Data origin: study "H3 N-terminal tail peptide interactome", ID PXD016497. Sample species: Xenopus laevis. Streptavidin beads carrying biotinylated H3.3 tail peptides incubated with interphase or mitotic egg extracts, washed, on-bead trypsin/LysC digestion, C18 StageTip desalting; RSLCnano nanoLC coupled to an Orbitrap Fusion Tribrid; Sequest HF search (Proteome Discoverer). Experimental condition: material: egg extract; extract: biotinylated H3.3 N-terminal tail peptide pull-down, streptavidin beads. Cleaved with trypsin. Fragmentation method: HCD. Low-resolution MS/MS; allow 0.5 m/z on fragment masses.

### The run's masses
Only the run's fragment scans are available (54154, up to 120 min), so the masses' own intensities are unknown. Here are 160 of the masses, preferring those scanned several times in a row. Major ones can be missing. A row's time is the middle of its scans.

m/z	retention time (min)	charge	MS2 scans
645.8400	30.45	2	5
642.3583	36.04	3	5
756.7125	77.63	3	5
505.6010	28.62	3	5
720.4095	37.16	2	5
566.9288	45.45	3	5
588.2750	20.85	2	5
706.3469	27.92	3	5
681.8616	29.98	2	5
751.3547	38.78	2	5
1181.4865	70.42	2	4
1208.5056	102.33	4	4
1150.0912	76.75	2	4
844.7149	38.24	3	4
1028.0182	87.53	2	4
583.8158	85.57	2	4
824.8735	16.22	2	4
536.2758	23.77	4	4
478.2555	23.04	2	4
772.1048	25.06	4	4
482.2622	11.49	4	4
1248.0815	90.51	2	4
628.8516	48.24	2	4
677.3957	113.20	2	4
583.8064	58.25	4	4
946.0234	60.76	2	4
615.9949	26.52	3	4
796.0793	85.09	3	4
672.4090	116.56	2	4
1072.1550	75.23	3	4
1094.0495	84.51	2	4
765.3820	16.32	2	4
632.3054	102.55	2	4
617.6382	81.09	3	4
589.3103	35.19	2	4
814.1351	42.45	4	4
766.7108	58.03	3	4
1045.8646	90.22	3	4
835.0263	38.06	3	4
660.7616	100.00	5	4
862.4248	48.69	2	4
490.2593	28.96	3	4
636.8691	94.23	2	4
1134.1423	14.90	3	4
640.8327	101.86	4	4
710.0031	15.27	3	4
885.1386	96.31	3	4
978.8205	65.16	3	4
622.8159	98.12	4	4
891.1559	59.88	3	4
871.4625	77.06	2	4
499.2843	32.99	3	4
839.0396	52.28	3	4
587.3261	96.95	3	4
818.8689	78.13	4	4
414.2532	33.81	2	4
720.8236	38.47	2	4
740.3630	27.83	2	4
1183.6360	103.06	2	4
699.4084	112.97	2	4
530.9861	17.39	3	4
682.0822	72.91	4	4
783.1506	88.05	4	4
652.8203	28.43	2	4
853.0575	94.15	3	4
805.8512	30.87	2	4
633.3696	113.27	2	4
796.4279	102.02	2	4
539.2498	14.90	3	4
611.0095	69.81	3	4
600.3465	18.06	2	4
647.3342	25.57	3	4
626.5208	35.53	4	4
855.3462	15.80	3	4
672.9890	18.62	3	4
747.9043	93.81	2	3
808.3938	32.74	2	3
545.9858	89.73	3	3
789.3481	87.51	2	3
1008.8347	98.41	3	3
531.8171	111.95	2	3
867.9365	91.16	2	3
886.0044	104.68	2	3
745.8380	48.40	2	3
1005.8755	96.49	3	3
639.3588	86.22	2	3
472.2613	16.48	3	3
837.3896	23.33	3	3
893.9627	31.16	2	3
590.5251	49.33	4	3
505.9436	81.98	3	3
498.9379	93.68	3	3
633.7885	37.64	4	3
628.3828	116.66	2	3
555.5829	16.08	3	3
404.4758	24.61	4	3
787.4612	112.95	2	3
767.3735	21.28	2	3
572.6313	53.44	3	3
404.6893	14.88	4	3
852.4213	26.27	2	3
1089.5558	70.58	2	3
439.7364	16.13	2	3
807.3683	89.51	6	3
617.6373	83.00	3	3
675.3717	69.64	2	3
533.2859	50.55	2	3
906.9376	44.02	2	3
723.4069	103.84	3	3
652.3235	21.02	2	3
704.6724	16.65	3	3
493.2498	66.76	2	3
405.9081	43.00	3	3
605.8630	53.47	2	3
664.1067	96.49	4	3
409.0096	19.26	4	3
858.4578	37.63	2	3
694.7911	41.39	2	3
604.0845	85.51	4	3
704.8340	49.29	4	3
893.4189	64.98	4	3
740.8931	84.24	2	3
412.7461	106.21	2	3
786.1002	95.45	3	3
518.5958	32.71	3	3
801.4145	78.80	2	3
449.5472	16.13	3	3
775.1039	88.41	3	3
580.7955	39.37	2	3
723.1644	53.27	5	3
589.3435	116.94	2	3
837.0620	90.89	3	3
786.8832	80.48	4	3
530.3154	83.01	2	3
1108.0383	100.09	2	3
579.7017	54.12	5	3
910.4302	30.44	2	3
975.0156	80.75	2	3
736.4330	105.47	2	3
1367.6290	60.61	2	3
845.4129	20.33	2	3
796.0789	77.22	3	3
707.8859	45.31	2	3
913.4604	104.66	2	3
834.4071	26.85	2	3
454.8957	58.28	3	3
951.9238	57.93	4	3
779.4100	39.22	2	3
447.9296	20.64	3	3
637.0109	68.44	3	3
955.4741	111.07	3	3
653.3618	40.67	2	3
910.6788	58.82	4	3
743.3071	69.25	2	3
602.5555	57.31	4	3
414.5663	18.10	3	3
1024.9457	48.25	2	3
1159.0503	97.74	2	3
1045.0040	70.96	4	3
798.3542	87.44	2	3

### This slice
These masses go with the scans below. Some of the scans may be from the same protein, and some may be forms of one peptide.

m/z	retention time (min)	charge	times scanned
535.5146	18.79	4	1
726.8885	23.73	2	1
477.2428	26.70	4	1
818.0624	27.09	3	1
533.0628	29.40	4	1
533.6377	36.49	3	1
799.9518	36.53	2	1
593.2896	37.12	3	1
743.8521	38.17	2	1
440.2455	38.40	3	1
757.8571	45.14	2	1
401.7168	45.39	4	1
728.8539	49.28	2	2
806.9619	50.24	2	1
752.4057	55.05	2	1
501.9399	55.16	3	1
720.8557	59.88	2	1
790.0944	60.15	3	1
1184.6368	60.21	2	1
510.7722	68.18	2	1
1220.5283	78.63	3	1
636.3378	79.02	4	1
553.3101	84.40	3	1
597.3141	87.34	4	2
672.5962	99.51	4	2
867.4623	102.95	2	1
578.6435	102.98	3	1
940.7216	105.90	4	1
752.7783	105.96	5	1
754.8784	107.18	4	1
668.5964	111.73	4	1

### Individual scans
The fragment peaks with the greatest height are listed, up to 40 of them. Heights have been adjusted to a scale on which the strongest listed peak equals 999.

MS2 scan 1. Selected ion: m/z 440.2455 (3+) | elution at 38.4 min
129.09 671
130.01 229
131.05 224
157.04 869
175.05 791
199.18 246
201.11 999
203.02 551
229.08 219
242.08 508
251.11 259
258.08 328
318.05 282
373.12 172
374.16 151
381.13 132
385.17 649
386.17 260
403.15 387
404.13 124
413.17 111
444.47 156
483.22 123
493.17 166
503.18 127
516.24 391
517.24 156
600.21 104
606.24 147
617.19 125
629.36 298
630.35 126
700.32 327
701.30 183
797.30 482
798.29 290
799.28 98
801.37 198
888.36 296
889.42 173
Ions assigned: 175.05 a2+ | 129.09 y1-H2O+ | 385.17 y3-H2O+ | 203.02 b2+ | 516.24 y4+ | 403.15 y3+ | 258.08 y2-NH3+ | 700.32 y6+ | 629.36 y5+ | 888.36 y8+ | 318.05 b3+ | 801.37 y7+ | 701.30 y6+ isotope | 889.42 y8+ isotope | 373.12 y10+++ | 517.24 y4+ isotope | 630.35 y5+ isotope | 404.13 y3+ isotope
Possible peptides:
#1 SDDLSTAILKQK (99%)
Source protein: Transitional endoplasmic reticulum ATPase (vcp, P23787)

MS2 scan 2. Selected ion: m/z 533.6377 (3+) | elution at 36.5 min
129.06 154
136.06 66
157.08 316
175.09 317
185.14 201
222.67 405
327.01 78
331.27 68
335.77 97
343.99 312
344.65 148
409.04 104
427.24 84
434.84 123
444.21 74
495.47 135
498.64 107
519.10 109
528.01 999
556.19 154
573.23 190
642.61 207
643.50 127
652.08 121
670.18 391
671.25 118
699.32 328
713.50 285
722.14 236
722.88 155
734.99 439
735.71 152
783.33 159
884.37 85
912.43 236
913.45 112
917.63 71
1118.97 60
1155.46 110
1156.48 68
Ions assigned: 222.67 y3++ | 670.18 b6+ | 175.09 y1+ | 157.08 a2+ | 343.99 y5++ | 912.43 b8+ | 185.14 b2+ | 573.23 y4+ or y9++ | 783.33 b7+ | 556.19 y4-NH3+ | 434.84 y10+++ | 671.25 b6+ isotope | 913.45 b8+ isotope | 1155.46 b10+ | 409.04 y6++ | 335.77 b6++ | 427.24 y3-NH3+ | 444.21 y3+ | 1156.48 b10+ isotope | 331.27 y2+
Possible peptides:
#1 LAIRESIENEIRR (99%)
Source protein: Transitional endoplasmic reticulum ATPase (vcp, P23787)

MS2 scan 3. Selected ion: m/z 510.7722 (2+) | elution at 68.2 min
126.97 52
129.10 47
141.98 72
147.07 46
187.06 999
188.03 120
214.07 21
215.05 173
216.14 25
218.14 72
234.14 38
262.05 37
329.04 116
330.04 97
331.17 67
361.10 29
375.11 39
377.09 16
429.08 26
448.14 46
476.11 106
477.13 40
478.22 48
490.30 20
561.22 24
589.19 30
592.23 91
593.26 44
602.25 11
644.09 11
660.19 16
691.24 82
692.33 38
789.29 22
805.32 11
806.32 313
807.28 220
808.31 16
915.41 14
Ions assigned: 187.06 a2+ | 806.32 y7+ | 215.05 b2+ | 330.04 b3+ | 592.23 y5+ | 691.24 y6+ | 218.14 y2+ | 331.17 y3+ | 478.22 y4+ | 129.10 y1-H2O+ | 147.07 y1+ | 593.26 y5+ isotope | 692.33 y6+ isotope | 429.08 b4+ | 789.29 y7-NH3+
Possible peptides:
#1 DVDVNFLAK (99%)
Source protein: a variant or close relative of Transitional endoplasmic reticulum ATPase (vcp, P23787)

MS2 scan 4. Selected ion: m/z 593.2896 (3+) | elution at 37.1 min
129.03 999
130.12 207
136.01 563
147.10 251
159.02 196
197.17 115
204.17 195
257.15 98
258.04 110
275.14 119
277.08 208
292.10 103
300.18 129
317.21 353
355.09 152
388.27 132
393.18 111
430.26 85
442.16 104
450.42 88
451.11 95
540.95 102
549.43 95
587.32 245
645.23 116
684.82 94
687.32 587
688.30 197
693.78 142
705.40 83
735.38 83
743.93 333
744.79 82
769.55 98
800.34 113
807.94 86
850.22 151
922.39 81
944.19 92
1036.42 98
Ions assigned: 129.03 y1-H2O+ | 687.32 y6+ | 136.01 imm. Y | 743.93 y12++ | 147.10 y1+ | 688.30 y6+ isotope | 159.02 imm. W | 693.78 y11++ | 388.27 y3+ | 275.14 y2+ | 645.23 y10++ | 197.17 b3++ | 393.18 b3+ | 292.10 b2+ | 257.15 y2-H2O+ | 1036.42 y8+ | 430.26 y10+++
Possible peptides:
#1 YKTPDHWYPSDLQK (99%)
Source protein: glutathione transferase (gstt1.L, Q6INS0)

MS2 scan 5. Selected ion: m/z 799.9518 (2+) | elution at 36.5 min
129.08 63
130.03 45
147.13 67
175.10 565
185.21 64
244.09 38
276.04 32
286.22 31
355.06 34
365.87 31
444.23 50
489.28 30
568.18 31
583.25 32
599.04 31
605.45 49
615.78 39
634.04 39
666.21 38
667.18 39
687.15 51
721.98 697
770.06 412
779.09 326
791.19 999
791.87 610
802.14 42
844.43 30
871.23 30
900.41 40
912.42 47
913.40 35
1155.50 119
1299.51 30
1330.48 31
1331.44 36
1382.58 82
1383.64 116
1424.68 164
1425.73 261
Same neutral mass as scan 2, at another charge and at about the same time. Recurring here: that scan's b2+, b10+, y1+ and y3+.
Ions assigned: 791.19 precursor-H2O++ | 791.87 precursor-NH3++ | 175.10 y1+ | 1424.68 b12+ | 1155.50 b10+ | 185.21 b2+ | 687.15 y5+ | 444.23 y3+ | 583.25 b5+
Possible peptides:
#1 LAIRESIENEIRR (90%)
Source protein: Transitional endoplasmic reticulum ATPase (vcp, P23787)

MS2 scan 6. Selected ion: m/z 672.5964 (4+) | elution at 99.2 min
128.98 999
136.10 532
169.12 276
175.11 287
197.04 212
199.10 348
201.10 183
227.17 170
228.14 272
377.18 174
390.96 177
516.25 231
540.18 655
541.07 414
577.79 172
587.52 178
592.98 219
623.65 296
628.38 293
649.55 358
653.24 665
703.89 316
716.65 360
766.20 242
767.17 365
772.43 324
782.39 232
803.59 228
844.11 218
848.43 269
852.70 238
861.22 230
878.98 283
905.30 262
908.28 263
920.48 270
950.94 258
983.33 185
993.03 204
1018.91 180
Ions assigned: 653.24 y5+ | 540.18 y4+ | 136.10 imm. Y | 716.65 b20+++ | 199.10 b4++ | 175.11 y1+ | 878.98 b17-H2O++ | 228.14 b2+ | 852.70 b16++ | 592.98 b11++ | 377.18 y3+
Possible peptides:
#1 KVPALKDGDFLMAESTAM[Oxidation]LLYMAR (65%)
#2 KVPALKDGDFLM[Oxidation]AESTAMLLYMAR (25%)
Source protein: glutathione transferase (gstt1.L, Q6INS0)

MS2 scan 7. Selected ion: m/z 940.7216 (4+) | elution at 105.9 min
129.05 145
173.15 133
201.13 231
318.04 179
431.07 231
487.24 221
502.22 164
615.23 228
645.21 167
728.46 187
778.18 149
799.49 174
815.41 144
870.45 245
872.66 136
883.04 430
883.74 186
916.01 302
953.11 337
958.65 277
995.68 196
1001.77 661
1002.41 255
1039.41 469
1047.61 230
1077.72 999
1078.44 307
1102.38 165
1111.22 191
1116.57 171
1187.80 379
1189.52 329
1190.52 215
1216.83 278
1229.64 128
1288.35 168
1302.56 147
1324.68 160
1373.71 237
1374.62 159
Ions assigned: 1077.72 y31+++ | 1001.77 y29+++ | 1039.41 y30+++ | 883.04 y26+++ | 1189.52 y11+ | 916.01 y27+++ | 870.45 y8+ | 1373.71 y13+ | 201.13 b2+ | 431.07 b4+ | 1047.61 y21++ | 615.23 y5+ | 487.24 y4+ | 1190.52 y11+ isotope | 728.46 y6+ | 799.49 y7+ | 1116.57 y22++ | 1288.35 y25++ | 645.21 b6+ | 1102.38 b21++ | 502.22 a5+ | 1374.62 y13+ isotope | 778.18 y23+++ | 1302.56 y12+ | 129.05 y1-H2O+ | 872.66 y17++ | 1229.64 b24++
Possible peptides:
#1 LSDDVDLEQVANETHGHVGADLAALCSEAALQAIRK (99%)
Source protein: Transitional endoplasmic reticulum ATPase (vcp, P23787)

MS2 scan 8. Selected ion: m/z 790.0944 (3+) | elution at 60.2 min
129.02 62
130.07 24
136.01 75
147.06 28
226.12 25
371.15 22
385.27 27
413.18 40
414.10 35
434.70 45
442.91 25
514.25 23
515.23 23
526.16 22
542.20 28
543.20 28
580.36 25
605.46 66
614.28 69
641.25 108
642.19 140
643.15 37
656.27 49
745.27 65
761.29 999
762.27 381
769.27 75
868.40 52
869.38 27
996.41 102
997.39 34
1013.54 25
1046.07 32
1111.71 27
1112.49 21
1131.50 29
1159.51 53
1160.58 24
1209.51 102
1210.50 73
Ions assigned: 1209.51 y10+ | 996.41 b8+ or y8-NH3+ | 136.01 imm. Y | 769.27 b6+ | 1210.50 y10+ isotope | 605.46 y10++ | 1159.51 b9+ | 868.40 b7+ | 656.27 b5+ | 434.70 b7++ | 1046.07 b17-H2O++ | 147.06 y1+ | 1111.71 b18++ | 385.27 b6++ | 869.38 b7+ isotope | 1013.54 y8+ | 580.36 b9++ | 1160.58 b9+ isotope | 371.15 a3+
Possible peptides:
#1 RELQELVQYPVEHPDKFLK (99%)
Source protein: Transitional endoplasmic reticulum ATPase (vcp, P23787)

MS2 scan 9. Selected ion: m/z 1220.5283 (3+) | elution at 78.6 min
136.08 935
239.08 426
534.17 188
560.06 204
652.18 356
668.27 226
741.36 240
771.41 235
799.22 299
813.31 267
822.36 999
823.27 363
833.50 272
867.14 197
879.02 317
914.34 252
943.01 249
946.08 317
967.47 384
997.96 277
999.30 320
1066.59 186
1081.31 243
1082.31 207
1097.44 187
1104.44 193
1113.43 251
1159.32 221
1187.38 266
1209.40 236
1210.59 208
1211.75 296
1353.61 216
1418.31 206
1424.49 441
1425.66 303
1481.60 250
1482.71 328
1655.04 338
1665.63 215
Ions assigned: 136.08 imm. Y | 1424.49 b15+ | 239.08 y2+ | 967.47 b9+ | 652.18 b6+ | 1655.04 b36++ | 946.08 b21++ | 1425.66 b15+ isotope | 799.22 b7+ | 997.96 y21++ | 833.50 b18++ | 1481.60 b16+ | 1081.31 b11+ | 741.36 b16++ | 1209.40 b12+ | 771.41 a7+ | 1353.61 b14+ | 1665.63 b18+ | 1210.59 b12+ isotope | 1082.31 b11+ isotope | 1104.44 y35+++
Possible peptides:
#1 GFGSFRFPAGGQSGAGPSPGAGGGSGGGHFTEEDDDLYG (90%)
Source protein: Transitional endoplasmic reticulum ATPase (vcp, P23787)

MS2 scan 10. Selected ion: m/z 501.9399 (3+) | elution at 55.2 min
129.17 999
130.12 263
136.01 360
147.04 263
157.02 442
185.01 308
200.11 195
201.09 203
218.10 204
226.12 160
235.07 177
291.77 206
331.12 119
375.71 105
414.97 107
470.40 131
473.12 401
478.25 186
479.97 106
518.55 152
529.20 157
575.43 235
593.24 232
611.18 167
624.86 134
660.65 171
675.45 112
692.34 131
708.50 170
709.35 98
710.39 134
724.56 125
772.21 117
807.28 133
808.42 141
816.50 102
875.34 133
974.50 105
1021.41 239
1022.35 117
Ions assigned: 129.17 y1-H2O+ | 157.02 a2+ | 473.12 y13+++ | 185.01 b2+ | 147.04 y1+ | 1021.41 y9+ | 575.43 y10++ | 593.24 y5+ | 218.10 y2+ | 201.09 y2-NH3+ | 200.11 y2-H2O+ | 478.25 y4+ | 660.65 y12++ | 611.18 y11++ | 807.28 y7+ | 692.34 y6+ | 331.12 y3+ | 1022.35 y9+ isotope
Possible peptides:
#1 SPVAKDVDVDFLAK (99%)
Source protein: Transitional endoplasmic reticulum ATPase (vcp, P23787)

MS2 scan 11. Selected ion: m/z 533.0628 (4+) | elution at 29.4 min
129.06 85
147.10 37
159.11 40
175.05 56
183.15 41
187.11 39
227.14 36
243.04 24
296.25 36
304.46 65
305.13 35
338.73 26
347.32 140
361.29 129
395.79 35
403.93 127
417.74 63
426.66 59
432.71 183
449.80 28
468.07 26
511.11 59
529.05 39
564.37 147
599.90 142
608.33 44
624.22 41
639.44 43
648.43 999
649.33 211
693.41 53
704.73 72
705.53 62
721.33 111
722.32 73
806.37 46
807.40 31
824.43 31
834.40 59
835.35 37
Ions assigned: 648.43 y13++ | 432.71 y13+++ | 564.37 y11++ | 599.90 y12++ | 361.29 b6++ | 721.33 b6+ | 704.73 y14++ | 417.74 b7++ | 834.40 b7+ | 175.05 y1+ | 608.33 b5+ | 835.35 b7+ isotope | 449.80 y9++
Possible peptides:
#1 KRPEPILPATQIRPSGVGGR (90%)
Source protein: Symplekin (sympk, Q7ZYV9)

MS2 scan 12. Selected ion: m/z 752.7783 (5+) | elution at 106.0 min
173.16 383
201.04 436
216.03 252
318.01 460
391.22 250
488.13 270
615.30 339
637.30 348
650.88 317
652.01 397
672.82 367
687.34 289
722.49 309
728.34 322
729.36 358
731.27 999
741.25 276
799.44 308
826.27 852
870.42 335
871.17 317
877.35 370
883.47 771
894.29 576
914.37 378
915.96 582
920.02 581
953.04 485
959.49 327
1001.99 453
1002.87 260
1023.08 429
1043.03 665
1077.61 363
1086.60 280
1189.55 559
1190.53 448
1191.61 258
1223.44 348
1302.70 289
Same neutral mass as scan 7, in a different charge state and at about the same time. Shared peaks include scan 7's y5+, y6+, y7+, y8+, y11+, y12+, y27+++ and y31+++.
Ions assigned: 915.96 y27+++ | 1189.55 y11+ | 1190.53 y11+ isotope | 201.04 b2+ | 652.01 y12++ | 173.16 a2+ | 1077.61 y31+++ | 615.30 y5+ | 870.42 y8+ | 728.34 y6+ | 799.44 y7+ | 1302.70 y12+ | 687.34 y13++ | 1086.60 y10+ | 741.25 b7-NH3+ | 216.03 b4++
Possible peptides:
#1 LSDDVDLEQVANETHGHVGADLAALCSEAALQAIRK (90%)
Source protein: Transitional endoplasmic reticulum ATPase (vcp, P23787)

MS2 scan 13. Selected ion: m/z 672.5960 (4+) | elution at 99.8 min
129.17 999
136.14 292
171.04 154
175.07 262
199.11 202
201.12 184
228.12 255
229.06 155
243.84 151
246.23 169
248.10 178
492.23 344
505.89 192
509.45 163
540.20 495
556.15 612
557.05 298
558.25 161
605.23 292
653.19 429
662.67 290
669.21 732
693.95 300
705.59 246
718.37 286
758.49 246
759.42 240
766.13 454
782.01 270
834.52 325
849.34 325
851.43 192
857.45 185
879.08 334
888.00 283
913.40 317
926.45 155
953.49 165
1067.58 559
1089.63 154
Ions assigned: 669.21 y5+ | 556.15 y4+ | 492.23 b5-NH3+ | 879.08 b17-H2O++ | 913.40 y7+ | 693.95 b13++ | 557.05 y4+ isotope | 136.14 imm. Y | 888.00 b17++ | 175.07 y1+ | 228.12 b2+ | 758.49 b14++ | 199.11 b4++ | 505.89 b14+++ | 246.23 y2+ or b5-H2O++ | 953.49 b18++
Possible peptides:
#1 KVPALKDGDFLMAESTAMLLYM[Oxidation]AR (50%)
#2 KVPALKDGDFLMAESTAM[Oxidation]LLYMAR (45%)
Source protein: glutathione transferase (gstt1.L, Q6INS0)

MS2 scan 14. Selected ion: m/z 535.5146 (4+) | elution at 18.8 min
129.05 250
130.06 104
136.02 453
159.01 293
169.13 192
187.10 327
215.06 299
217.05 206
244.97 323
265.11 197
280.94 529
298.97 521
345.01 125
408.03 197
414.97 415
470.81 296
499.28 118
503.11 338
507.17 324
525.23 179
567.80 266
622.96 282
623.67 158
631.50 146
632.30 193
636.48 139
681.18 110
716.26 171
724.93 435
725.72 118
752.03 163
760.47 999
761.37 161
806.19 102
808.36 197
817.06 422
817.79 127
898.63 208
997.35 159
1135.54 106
Ions assigned: 760.47 y13++ | 136.02 imm. Y | 724.93 y12++ | 817.06 y14++ | 187.10 a2+ | 507.17 b4+ | 215.06 b2+ | 159.01 imm. W | 567.80 y10++ | 129.05 y1-H2O+ | 898.63 y15++ | 217.05 y2-NH3+ | 632.30 y11++ | 525.23 y5+ | 997.35 y9+ or b17++ | 499.28 y9++ | 681.18 y6+
Possible peptides:
#1 VDEYLAWQHTNTRPHGSK (99%)
Source protein: glutathione transferase (gstt1.L, Q6INS0)

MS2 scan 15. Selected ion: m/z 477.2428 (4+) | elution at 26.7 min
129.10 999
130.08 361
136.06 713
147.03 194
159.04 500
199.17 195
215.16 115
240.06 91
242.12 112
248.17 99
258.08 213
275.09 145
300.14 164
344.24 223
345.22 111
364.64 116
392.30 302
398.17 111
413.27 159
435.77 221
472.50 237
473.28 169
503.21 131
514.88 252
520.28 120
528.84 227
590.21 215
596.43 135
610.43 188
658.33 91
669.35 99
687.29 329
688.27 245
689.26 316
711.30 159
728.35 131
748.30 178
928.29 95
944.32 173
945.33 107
Relative to scan 4, this peptide measures about 128.10 Da heavier. Shared peaks include that scan's y1+, y2+ and y6+.
Ions assigned: 129.10 y1-H2O+ | 136.06 imm. Y | 159.04 imm. W | 687.29 y6+ | 392.30 a3+ | 528.84 b8++ | 344.24 y6++ | 435.77 b7++ | 590.21 y5+ | 258.08 y2-NH3+ | 147.03 y1+ | 610.43 b9++ | 275.09 y2+ | 503.21 y4+ | 669.35 y6-H2O+
Possible peptides:
#1 KYKTPDHWYPSDLQK (99%)
Source protein: glutathione transferase (gstt1.L, Q6INS0)

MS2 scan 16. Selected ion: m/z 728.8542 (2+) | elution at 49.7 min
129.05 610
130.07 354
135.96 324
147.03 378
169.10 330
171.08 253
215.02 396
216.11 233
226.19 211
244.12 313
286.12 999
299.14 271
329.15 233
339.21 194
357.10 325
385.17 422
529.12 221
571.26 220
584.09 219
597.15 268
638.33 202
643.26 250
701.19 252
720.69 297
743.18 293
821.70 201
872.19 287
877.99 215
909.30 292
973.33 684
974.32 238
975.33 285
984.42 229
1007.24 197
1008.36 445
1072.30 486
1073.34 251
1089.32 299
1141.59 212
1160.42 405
Ions assigned: 286.12 b3+ | 973.33 y8+ | 129.05 y1-H2O+ | 1072.30 y9+ | 385.17 b4+ | 215.02 b2+ | 147.03 y1+ | 357.10 a4+ | 743.18 y6+ | 872.19 y7+ | 975.33 b9+ | 1073.34 y9+ isotope | 974.32 y8+ isotope
Possible peptides:
#1 VDAVVTEFNTSM[Oxidation]K (99%)
Source protein: glutathione transferase (gstt1.L, Q6INS0)

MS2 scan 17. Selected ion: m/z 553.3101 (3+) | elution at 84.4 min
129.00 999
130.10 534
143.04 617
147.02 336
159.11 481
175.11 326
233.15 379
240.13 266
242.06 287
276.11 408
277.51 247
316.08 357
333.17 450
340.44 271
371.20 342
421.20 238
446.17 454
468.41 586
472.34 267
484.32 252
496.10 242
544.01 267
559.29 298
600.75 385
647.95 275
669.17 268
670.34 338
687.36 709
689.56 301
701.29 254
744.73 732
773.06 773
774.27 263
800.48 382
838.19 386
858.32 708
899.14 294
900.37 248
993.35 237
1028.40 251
Ions assigned: 129.00 y1-H2O+ | 773.06 y13++ | 744.73 y12++ | 687.36 y5+ | 858.32 b8+ | 143.04 a2+ | 159.11 imm. W | 446.17 y3+ | 333.17 y2+ | 800.48 y6+ | 316.08 b6++ or y2-NH3+ | 371.20 b7-H2O++ | 670.34 y5-NH3+ | 147.02 y1+ | 559.29 y4+ | 240.13 b3-H2O+ | 701.29 y11++ | 1028.40 y8+ | 421.20 b8-NH3++ or b8-H2O++
Possible peptides:
#1 LGSDEKEVIQLLWK (99%)
Source protein: Epithelial splicing regulatory protein 1 (esrp1, Q7ZY29)

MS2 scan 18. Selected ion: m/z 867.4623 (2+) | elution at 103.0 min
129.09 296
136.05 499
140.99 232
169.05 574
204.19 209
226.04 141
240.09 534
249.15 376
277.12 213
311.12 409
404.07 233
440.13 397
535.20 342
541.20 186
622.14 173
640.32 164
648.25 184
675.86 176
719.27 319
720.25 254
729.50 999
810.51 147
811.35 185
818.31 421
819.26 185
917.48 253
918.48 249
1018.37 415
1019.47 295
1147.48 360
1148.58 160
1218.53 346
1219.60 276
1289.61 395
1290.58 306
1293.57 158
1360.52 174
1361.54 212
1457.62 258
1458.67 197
Ions assigned: 729.50 y15++ | 136.05 imm. Y | 818.31 y8+ | 1018.37 y10+ | 1289.61 y13+ | 249.15 a2+ | 1147.48 y11+ | 1218.53 y12+ | 535.20 y5+ | 719.27 y7+ | 1290.58 y13+ isotope | 129.09 y1-H2O+ | 1019.47 y10+ isotope | 1219.60 y12+ isotope | 1457.62 y15+ | 917.48 y9+ | 404.07 y4+ | 277.12 b2+ | 204.19 y2+ | 1458.67 y15+ isotope | 819.26 y8+ isotope | 811.35 y16++ | 648.25 y6+ | 1360.52 y14+ | 1148.58 y11+ isotope
Possible peptides:
#1 LYPAAAETVVAIMAEGK (99%)
Source protein: Malignant T-cell-amplified sequence 1-B (mcts1-b, Q6NRJ7)

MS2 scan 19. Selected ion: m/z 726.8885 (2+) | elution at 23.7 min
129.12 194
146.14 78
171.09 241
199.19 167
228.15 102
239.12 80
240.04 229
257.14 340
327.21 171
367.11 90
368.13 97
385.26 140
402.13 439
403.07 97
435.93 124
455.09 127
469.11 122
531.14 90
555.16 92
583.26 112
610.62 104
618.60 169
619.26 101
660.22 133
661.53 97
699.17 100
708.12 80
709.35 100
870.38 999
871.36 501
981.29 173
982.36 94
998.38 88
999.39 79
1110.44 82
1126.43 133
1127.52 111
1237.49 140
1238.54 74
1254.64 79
Ions assigned: 870.38 y8+ | 871.36 y8+ isotope | 402.13 y4+ | 171.09 a2+ | 129.12 y1-H2O+ | 327.21 b3+ | 199.19 b2+ | 1237.49 y11-NH3+ | 1126.43 y10+ | 660.22 y6+ | 455.09 b4+ | 435.93 y8++ | 583.26 b5+ | 1127.52 y10+ isotope | 403.07 y4+ isotope | 531.14 y5+ | 998.38 y9+ | 1254.64 y11+ | 1238.54 y11-NH3+ isotope
Possible peptides:
#1 VVQQQPLEEPSAK (99%)
Source protein: Integrator complex subunit 4 (ints4, Q68F70)

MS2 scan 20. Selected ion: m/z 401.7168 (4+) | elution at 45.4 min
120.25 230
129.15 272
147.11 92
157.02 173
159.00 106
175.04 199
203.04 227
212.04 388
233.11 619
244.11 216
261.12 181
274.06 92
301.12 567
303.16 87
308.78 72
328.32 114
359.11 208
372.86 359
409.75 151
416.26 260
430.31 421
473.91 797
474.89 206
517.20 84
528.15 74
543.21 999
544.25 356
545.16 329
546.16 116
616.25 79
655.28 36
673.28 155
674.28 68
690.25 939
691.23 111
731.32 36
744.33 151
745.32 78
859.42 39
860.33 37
Ions assigned: 430.31 y7++ | 372.86 y6++ or b7++ | 129.15 y1-H2O+ | 416.26 y3+ | 673.28 b12++ | 744.33 y6+ | 159.00 imm. W | 147.11 y1+ | 616.25 y5+ | 308.78 y5++ | 859.42 y7+
Possible peptides:
#1 GSSWETPDKLSRLK (90%)
Source protein: Uncharacterized protein (XELAEV_18037296mg, A0A974CC32)

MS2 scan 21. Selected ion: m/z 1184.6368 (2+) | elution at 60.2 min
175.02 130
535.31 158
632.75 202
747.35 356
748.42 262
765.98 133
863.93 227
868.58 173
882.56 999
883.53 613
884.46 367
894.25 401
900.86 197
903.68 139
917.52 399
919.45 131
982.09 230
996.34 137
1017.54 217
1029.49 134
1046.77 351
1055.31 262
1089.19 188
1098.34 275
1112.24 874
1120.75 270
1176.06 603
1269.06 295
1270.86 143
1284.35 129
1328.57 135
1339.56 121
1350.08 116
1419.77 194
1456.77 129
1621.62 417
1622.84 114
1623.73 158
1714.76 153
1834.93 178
Ions assigned: 1176.06 precursor-H2O++ | 1621.62 b13+ | 917.52 b15++ | 747.35 y6+ | 1055.31 b17++ | 868.58 b7+ | 535.31 y4+ | 996.34 b8+ | 1456.77 a12+
Possible peptides:
#1 RELQELVQYPVEHPDKFLK (90%)
Source protein: Transitional endoplasmic reticulum ATPase (vcp, P23787)

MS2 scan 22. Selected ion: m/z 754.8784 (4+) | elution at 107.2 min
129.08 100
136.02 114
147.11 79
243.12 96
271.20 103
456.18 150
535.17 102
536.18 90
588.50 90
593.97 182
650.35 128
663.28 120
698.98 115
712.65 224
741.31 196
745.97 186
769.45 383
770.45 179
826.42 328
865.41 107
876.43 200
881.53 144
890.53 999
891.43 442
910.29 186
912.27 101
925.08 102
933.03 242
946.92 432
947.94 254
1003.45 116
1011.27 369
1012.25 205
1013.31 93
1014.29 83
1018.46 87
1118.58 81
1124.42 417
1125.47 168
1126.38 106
Ions assigned: 890.53 b19++ | 946.92 b20++ | 1124.42 y10+ | 769.45 b17++ | 1011.27 y9+ | 826.42 b18++ | 712.65 b16++ | 1012.25 y9+ isotope | 741.31 b8+ | 910.29 y8+ | 593.97 b19+++ | 1125.47 y10+ isotope | 456.18 b5+ | 881.53 b19-H2O++ | 650.35 y6+ | 663.28 b15++ | 1003.45 b21++ | 535.17 y5+ | 912.27 b11+ | 129.08 y1-H2O+ | 243.12 y2-NH3+ | 1118.58 b23++ | 147.11 y1+
Possible peptides:
#1 ARGGNIGDGGGAADRVINQILTEMDGMSIK (99%)
Source protein: Transitional endoplasmic reticulum ATPase (vcp, P23787)

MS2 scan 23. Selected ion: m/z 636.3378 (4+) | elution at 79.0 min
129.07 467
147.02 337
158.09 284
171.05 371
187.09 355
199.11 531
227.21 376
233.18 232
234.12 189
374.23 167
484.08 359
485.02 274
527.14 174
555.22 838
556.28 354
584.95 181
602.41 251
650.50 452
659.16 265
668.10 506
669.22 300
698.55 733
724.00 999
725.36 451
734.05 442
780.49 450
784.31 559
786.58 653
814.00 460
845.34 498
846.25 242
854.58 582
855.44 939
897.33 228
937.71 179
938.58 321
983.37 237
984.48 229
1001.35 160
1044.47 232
Ions assigned: 724.00 y12++ | 555.22 b5+ | 854.58 b8+ | 845.34 y14++ | 129.07 a1+ or y1-H2O+ | 650.50 y11++ | 725.36 b7+ | 780.49 y13++ | 484.08 b4+ | 556.28 b5+ isotope | 147.02 y1+ | 983.37 b9+ | 584.95 y10++ | 937.71 y16++ | 527.14 a5+
Possible peptides:
#1 RVVEALGEELFMEAHKEILNSK (99%)
Source protein: glutathione transferase (gstt1.L, Q6INS0)

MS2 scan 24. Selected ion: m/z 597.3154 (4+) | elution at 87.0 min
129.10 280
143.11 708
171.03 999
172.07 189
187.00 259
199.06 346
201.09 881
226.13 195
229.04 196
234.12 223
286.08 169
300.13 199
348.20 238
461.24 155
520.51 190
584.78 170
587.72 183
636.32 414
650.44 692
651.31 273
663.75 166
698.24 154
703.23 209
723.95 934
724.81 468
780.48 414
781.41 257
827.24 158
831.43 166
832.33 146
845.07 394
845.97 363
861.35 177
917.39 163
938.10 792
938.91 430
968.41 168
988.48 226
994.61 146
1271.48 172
Against scan 23, the neutral mass is about 156.09 Da lighter. Shared peaks include scan 23's y10++, y11++, y12++, y13++, y14++ and y16++. Shifted by that mass: scan 23's b8+ to 698.24 (b7+ here), b9+ to 827.24 (b8+ here).
Ions assigned: 171.03 a2+ | 723.95 y12++ | 938.10 y16++ | 650.44 y11++ | 780.48 y13++ | 845.07 y14++ | 199.06 b2+ | 129.10 y1-H2O+ | 348.20 y3+ | 234.12 y2+ | 703.23 y6+ | 300.13 a3+ | 584.78 y10++ | 968.41 y8+ | 831.43 y7+ | 827.24 b8+ | 461.24 y4+ | 698.24 b7+ | 994.61 y17++
Possible peptides:
#1 VVEALGEELFMEAHKEILNSK (99%)
Source protein: glutathione transferase (gstt1.L, Q6INS0)

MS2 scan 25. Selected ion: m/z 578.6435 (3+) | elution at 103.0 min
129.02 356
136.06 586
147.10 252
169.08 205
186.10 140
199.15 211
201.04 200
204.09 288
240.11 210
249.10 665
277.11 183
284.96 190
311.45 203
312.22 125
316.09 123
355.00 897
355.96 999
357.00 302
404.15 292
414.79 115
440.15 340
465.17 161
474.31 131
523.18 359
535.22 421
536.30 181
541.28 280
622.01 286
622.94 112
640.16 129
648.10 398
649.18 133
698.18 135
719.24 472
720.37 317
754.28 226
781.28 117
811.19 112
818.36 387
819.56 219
The same neutral mass as scan 18, at another charge and at about the same time. Shared peaks include that scan's b2+, y2+, y4+, y5+, y6+, y7+, y8+ and y16++.
Ions assigned: 249.10 a2+ | 136.06 imm. Y | 719.24 y7+ | 535.22 y5+ | 648.10 y6+ | 818.36 y8+ | 129.02 y1-H2O+ | 404.15 y4+ | 204.09 y2+ | 147.10 y1+ | 277.11 b2+ | 536.30 y5+ isotope | 186.10 y2-H2O+ | 649.18 y6+ isotope | 316.09 y3-NH3+ | 811.19 y16++
Possible peptides:
#1 LYPAAAETVVAIMAEGK (99%)
Source protein: Malignant T-cell-amplified sequence 1-B (mcts1-b, Q6NRJ7)

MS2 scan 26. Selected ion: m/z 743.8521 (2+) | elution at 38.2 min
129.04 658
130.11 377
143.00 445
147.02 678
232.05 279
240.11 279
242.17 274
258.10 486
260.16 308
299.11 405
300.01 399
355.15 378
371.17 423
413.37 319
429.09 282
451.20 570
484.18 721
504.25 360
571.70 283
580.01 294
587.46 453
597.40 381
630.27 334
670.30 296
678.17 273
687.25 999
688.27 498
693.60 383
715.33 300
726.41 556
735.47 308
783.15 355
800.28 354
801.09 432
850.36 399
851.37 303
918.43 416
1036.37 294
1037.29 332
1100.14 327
Relative to scan 4, the neutral mass is about 291.16 Da lighter. The peaks in common include scan 4's y1+, y6+ and y8+.
Ions assigned: 687.25 y6+ | 147.02 y1+ | 129.04 y1-H2O+ | 451.20 b4+ | 688.27 y6+ isotope | 587.46 y9++ | 850.36 y7+ | 800.28 b6+ | 670.30 y6-NH3+ | 1036.37 y8+
Possible peptides:
#1 TPDHWYPSDLQK (99%)
Source protein: glutathione transferase (gstt1.L, Q6INS0)

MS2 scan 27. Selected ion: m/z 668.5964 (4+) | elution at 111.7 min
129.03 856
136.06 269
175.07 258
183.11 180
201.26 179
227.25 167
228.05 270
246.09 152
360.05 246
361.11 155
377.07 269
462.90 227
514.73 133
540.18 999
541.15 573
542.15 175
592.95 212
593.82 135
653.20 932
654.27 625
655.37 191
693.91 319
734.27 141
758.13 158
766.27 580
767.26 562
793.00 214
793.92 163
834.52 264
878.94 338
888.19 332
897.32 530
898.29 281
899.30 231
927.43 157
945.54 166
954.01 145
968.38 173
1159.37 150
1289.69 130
Ions assigned: 540.18 y4+ | 653.20 y5+ | 766.27 y6+ | 897.32 y7+ | 878.94 b17-H2O++ | 888.19 b17++ | 693.91 b13++ | 898.29 y7+ isotope | 228.05 b2+ | 136.06 imm. Y | 377.07 y3+ | 175.07 y1+ | 360.05 y3-NH3+ | 462.90 b9++ or b13+++ | 793.00 b15-H2O++ | 592.95 b11++ | 968.38 y8+ | 758.13 b14++ | 246.09 y2+ | 734.27 b7-H2O+
Possible peptides:
#1 KVPALKDGDFLMAESTAMLLYMAR (99%)
Source protein: glutathione transferase (gstt1.L, Q6INS0)

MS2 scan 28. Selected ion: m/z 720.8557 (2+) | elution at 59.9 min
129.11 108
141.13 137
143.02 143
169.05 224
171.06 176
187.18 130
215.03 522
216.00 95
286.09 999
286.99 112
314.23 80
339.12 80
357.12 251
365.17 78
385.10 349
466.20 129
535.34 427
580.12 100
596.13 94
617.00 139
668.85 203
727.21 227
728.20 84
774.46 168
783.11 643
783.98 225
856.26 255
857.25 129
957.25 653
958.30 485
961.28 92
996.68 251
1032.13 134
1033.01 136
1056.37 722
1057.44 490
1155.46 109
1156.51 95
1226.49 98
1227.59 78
Compared with scan 16, the neutral mass is about 16.00 Da lighter. The peaks in common include scan 16's b2+, b3+ and b4+. Moved by the same mass: scan 16's y6+ to 727.21, y7+ to 856.26, y8+ to 957.25, y9+ to 1056.37.
Ions assigned: 286.09 b3+ | 1056.37 y9+ | 957.25 y8+ | 215.03 b2+ | 1057.44 y9+ isotope | 958.30 y8+ isotope | 385.10 b4+ | 856.26 y7+ | 357.12 a4+ | 727.21 y6+ | 857.25 y7+ isotope | 466.20 b5-H2O+ or y4+ | 1155.46 y10+ | 580.12 y5+ | 1226.49 y11+ | 1156.51 y10+ isotope | 728.20 y6+ isotope | 365.17 y3+ | 1227.59 y11+ isotope
Possible peptides:
#1 VDAVVTEFNTSMK (99%)
Source protein: glutathione transferase (gstt1.L, Q6INS0)

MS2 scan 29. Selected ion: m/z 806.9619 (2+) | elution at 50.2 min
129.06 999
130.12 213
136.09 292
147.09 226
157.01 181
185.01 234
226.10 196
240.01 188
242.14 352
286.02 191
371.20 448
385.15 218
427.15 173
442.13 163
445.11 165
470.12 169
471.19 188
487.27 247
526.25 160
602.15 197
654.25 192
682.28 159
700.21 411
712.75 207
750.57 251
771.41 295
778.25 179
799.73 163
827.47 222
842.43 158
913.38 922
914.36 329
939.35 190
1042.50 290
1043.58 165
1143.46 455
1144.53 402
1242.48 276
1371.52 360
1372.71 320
Ions assigned: 129.06 y1-H2O+ | 913.38 y8+ | 1143.46 y10+ | 371.20 b3+ | 700.21 b6+ | 1144.53 y10+ isotope | 1371.52 y12+ | 242.14 b2+ | 914.36 y8+ isotope | 1372.71 y12+ isotope | 1042.50 y9+ | 1242.48 y11+ | 750.57 y13++ | 487.27 y4+ | 147.09 y1+ | 602.15 y5+ | 470.12 b4+ | 1043.58 y9+ isotope | 442.13 a4+ | 682.28 b6-H2O+
Possible peptides:
#1 LKEVTEPLTDVQIK (99%)
Source protein: Symplekin (sympk, Q7ZYV9)

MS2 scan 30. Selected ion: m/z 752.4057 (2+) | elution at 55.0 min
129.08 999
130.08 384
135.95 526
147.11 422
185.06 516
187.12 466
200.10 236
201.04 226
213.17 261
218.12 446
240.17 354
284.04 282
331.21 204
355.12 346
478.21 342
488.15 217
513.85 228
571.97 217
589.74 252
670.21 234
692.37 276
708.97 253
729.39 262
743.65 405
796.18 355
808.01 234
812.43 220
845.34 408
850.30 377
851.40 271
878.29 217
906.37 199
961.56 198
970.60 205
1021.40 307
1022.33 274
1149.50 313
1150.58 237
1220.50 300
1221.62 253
Same neutral mass as scan 10, at another charge and at about the same time. Shared peaks include scan 10's b2+, y1+, y2+, y3+, y4+, y6+ and y9+.
Ions assigned: 129.08 y1-H2O+ | 185.06 b2+ | 218.12 y2+ | 147.11 y1+ | 743.65 precursor-H2O++ | 355.12 b4+ | 478.21 y4+ | 1149.50 y10+ | 1021.40 y9+ | 1220.50 y11+ | 284.04 b3+ | 692.37 y6+ | 1221.62 y11+ isotope | 708.97 y13++ | 1150.58 y10+ isotope | 200.10 y2-H2O+ | 513.85 b10++ | 812.43 b8+ | 331.21 y3+ | 906.37 y8+
Possible peptides:
#1 SPVAKDVDVDFLAK (99%)
Source protein: Transitional endoplasmic reticulum ATPase (vcp, P23787)

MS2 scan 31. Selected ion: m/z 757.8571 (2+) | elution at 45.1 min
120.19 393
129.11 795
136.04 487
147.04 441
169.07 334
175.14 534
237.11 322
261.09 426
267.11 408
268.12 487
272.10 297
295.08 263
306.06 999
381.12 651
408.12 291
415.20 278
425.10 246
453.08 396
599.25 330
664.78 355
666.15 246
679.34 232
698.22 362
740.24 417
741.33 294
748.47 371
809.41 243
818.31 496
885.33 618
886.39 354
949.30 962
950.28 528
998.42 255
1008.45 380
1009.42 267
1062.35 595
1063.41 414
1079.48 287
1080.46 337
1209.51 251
Ions assigned: 306.06 b3+ | 949.30 y8+ | 129.11 y1-H2O+ | 381.12 y3+ | 1062.35 y9+ | 950.28 y8+ isotope | 136.04 imm. Y | 147.04 y1+ | 1063.41 y9+ isotope | 453.08 b4+ | 120.19 imm. F | 1209.51 y10+ | 425.10 a4+
Possible peptides:
#1 SAFFLSNGM[Oxidation]YPHK (99%)
Source protein: 60S ribosomal protein L6 (rpl6.S, A0A8J0TXA4)

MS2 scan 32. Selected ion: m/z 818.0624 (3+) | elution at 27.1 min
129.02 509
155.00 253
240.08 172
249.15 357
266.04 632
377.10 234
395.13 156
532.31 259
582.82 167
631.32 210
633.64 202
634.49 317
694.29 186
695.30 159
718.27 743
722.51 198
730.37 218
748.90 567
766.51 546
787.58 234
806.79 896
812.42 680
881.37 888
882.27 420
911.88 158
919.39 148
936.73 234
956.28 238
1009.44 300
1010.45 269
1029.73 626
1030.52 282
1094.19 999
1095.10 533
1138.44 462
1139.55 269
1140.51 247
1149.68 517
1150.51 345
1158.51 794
Ions assigned: 1094.19 y18++ | 806.79 y13++ | 881.37 y7+ | 1158.51 y19++ | 718.27 y6+ | 266.04 b2+ | 1029.73 y17++ | 748.90 y12++ | 1138.44 y9+ | 882.27 y7+ isotope | 1009.44 y8+ | 532.31 y4+ | 956.28 b8+ | 936.73 y15++ | 377.10 b3-H2O+ | 631.32 y5+ | 633.64 y10++ | 722.51 b12++ | 694.29 b6+ | 911.88 b15++ | 395.13 b3+
Possible peptides:
#1 HQEGEIFDTEKEKYSVTQQR (99%)
Source protein: 60S ribosomal protein L6 (rpl6.S, A0A8J0TXA4)

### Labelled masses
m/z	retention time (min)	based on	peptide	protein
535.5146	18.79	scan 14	VDEYLAWQHTNTRPHGSK	gstt1.L
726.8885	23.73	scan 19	VVQQQPLEEPSAK	ints4
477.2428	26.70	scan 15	KYKTPDHWYPSDLQK	gstt1.L
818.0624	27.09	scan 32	HQEGEIFDTEKEKYSVTQQR	rpl6.S
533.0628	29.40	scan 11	KRPEPILPATQIRPSGVGGR	sympk
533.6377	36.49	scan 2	LAIRESIENEIRR	vcp
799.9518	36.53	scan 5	LAIRESIENEIRR	vcp
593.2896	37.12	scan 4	YKTPDHWYPSDLQK	gstt1.L
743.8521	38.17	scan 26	TPDHWYPSDLQK	gstt1.L
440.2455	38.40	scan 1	SDDLSTAILKQK	vcp
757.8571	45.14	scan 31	SAFFLSNGM[Oxidation]YPHK	rpl6.S
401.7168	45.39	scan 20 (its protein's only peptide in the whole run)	GSSWETPDKLSRLK	Uncharacterized protein (A0A974CC32) (rests on one peptide)
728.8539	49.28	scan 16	VDAVVTEFNTSM[Oxidation]K	gstt1.L
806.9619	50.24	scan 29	LKEVTEPLTDVQIK	sympk
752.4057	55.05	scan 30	SPVAKDVDVDFLAK	vcp
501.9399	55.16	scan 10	SPVAKDVDVDFLAK	vcp
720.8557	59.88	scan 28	VDAVVTEFNTSMK	gstt1.L
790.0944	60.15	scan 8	RELQELVQYPVEHPDKFLK	vcp
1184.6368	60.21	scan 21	RELQELVQYPVEHPDKFLK	vcp
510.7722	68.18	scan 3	DVDVNFLAK	a variant or close relative of vcp
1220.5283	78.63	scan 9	GFGSFRFPAGGQSGAGPSPGAGGGSGGGHFTEEDDDLYG	vcp
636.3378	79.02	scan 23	RVVEALGEELFMEAHKEILNSK	gstt1.L
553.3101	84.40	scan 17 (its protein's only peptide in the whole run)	LGSDEKEVIQLLWK	esrp1 (rests on one peptide)
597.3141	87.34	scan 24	VVEALGEELFMEAHKEILNSK	gstt1.L
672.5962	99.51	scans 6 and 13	KVPALKDGDFLMAESTAM[Oxidation]LLYMAR (site uncertain)	gstt1.L
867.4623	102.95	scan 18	LYPAAAETVVAIMAEGK	mcts1-b
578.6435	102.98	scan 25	LYPAAAETVVAIMAEGK	mcts1-b
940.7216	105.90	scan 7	LSDDVDLEQVANETHGHVGADLAALCSEAALQAIRK	vcp
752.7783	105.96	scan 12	LSDDVDLEQVANETHGHVGADLAALCSEAALQAIRK	vcp
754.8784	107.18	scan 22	ARGGNIGDGGGAADRVINQILTEMDGMSIK	vcp
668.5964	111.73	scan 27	KVPALKDGDFLMAESTAMLLYMAR	gstt1.L

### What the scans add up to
- Scans 1, 2, 3, 5, 7, 8, 9, 10, 12, 21, 22 and 30: 8 peptides of Transitional endoplasmic reticulum ATPase (vcp, P23787) or of its close relatives.
- Scans 4, 6, 13, 14, 15, 16, 23, 24, 26, 27 and 28: 8 peptides of glutathione transferase (gstt1.L, Q6INS0). These scans cover residues 54-92, 96-113, 134-146 and 198-219 of its 242 residues.
- Scans 11 and 29: 2 peptides of Symplekin (sympk, Q7ZYV9). These scans cover residues 515-534 and 540-553 of its 1202 residues.
- Scans 31 and 32: 2 peptides of 60S ribosomal protein L6 (rpl6.S, A0A8J0TXA4). These scans cover residues 232-251 and 278-290 of its 293 residues.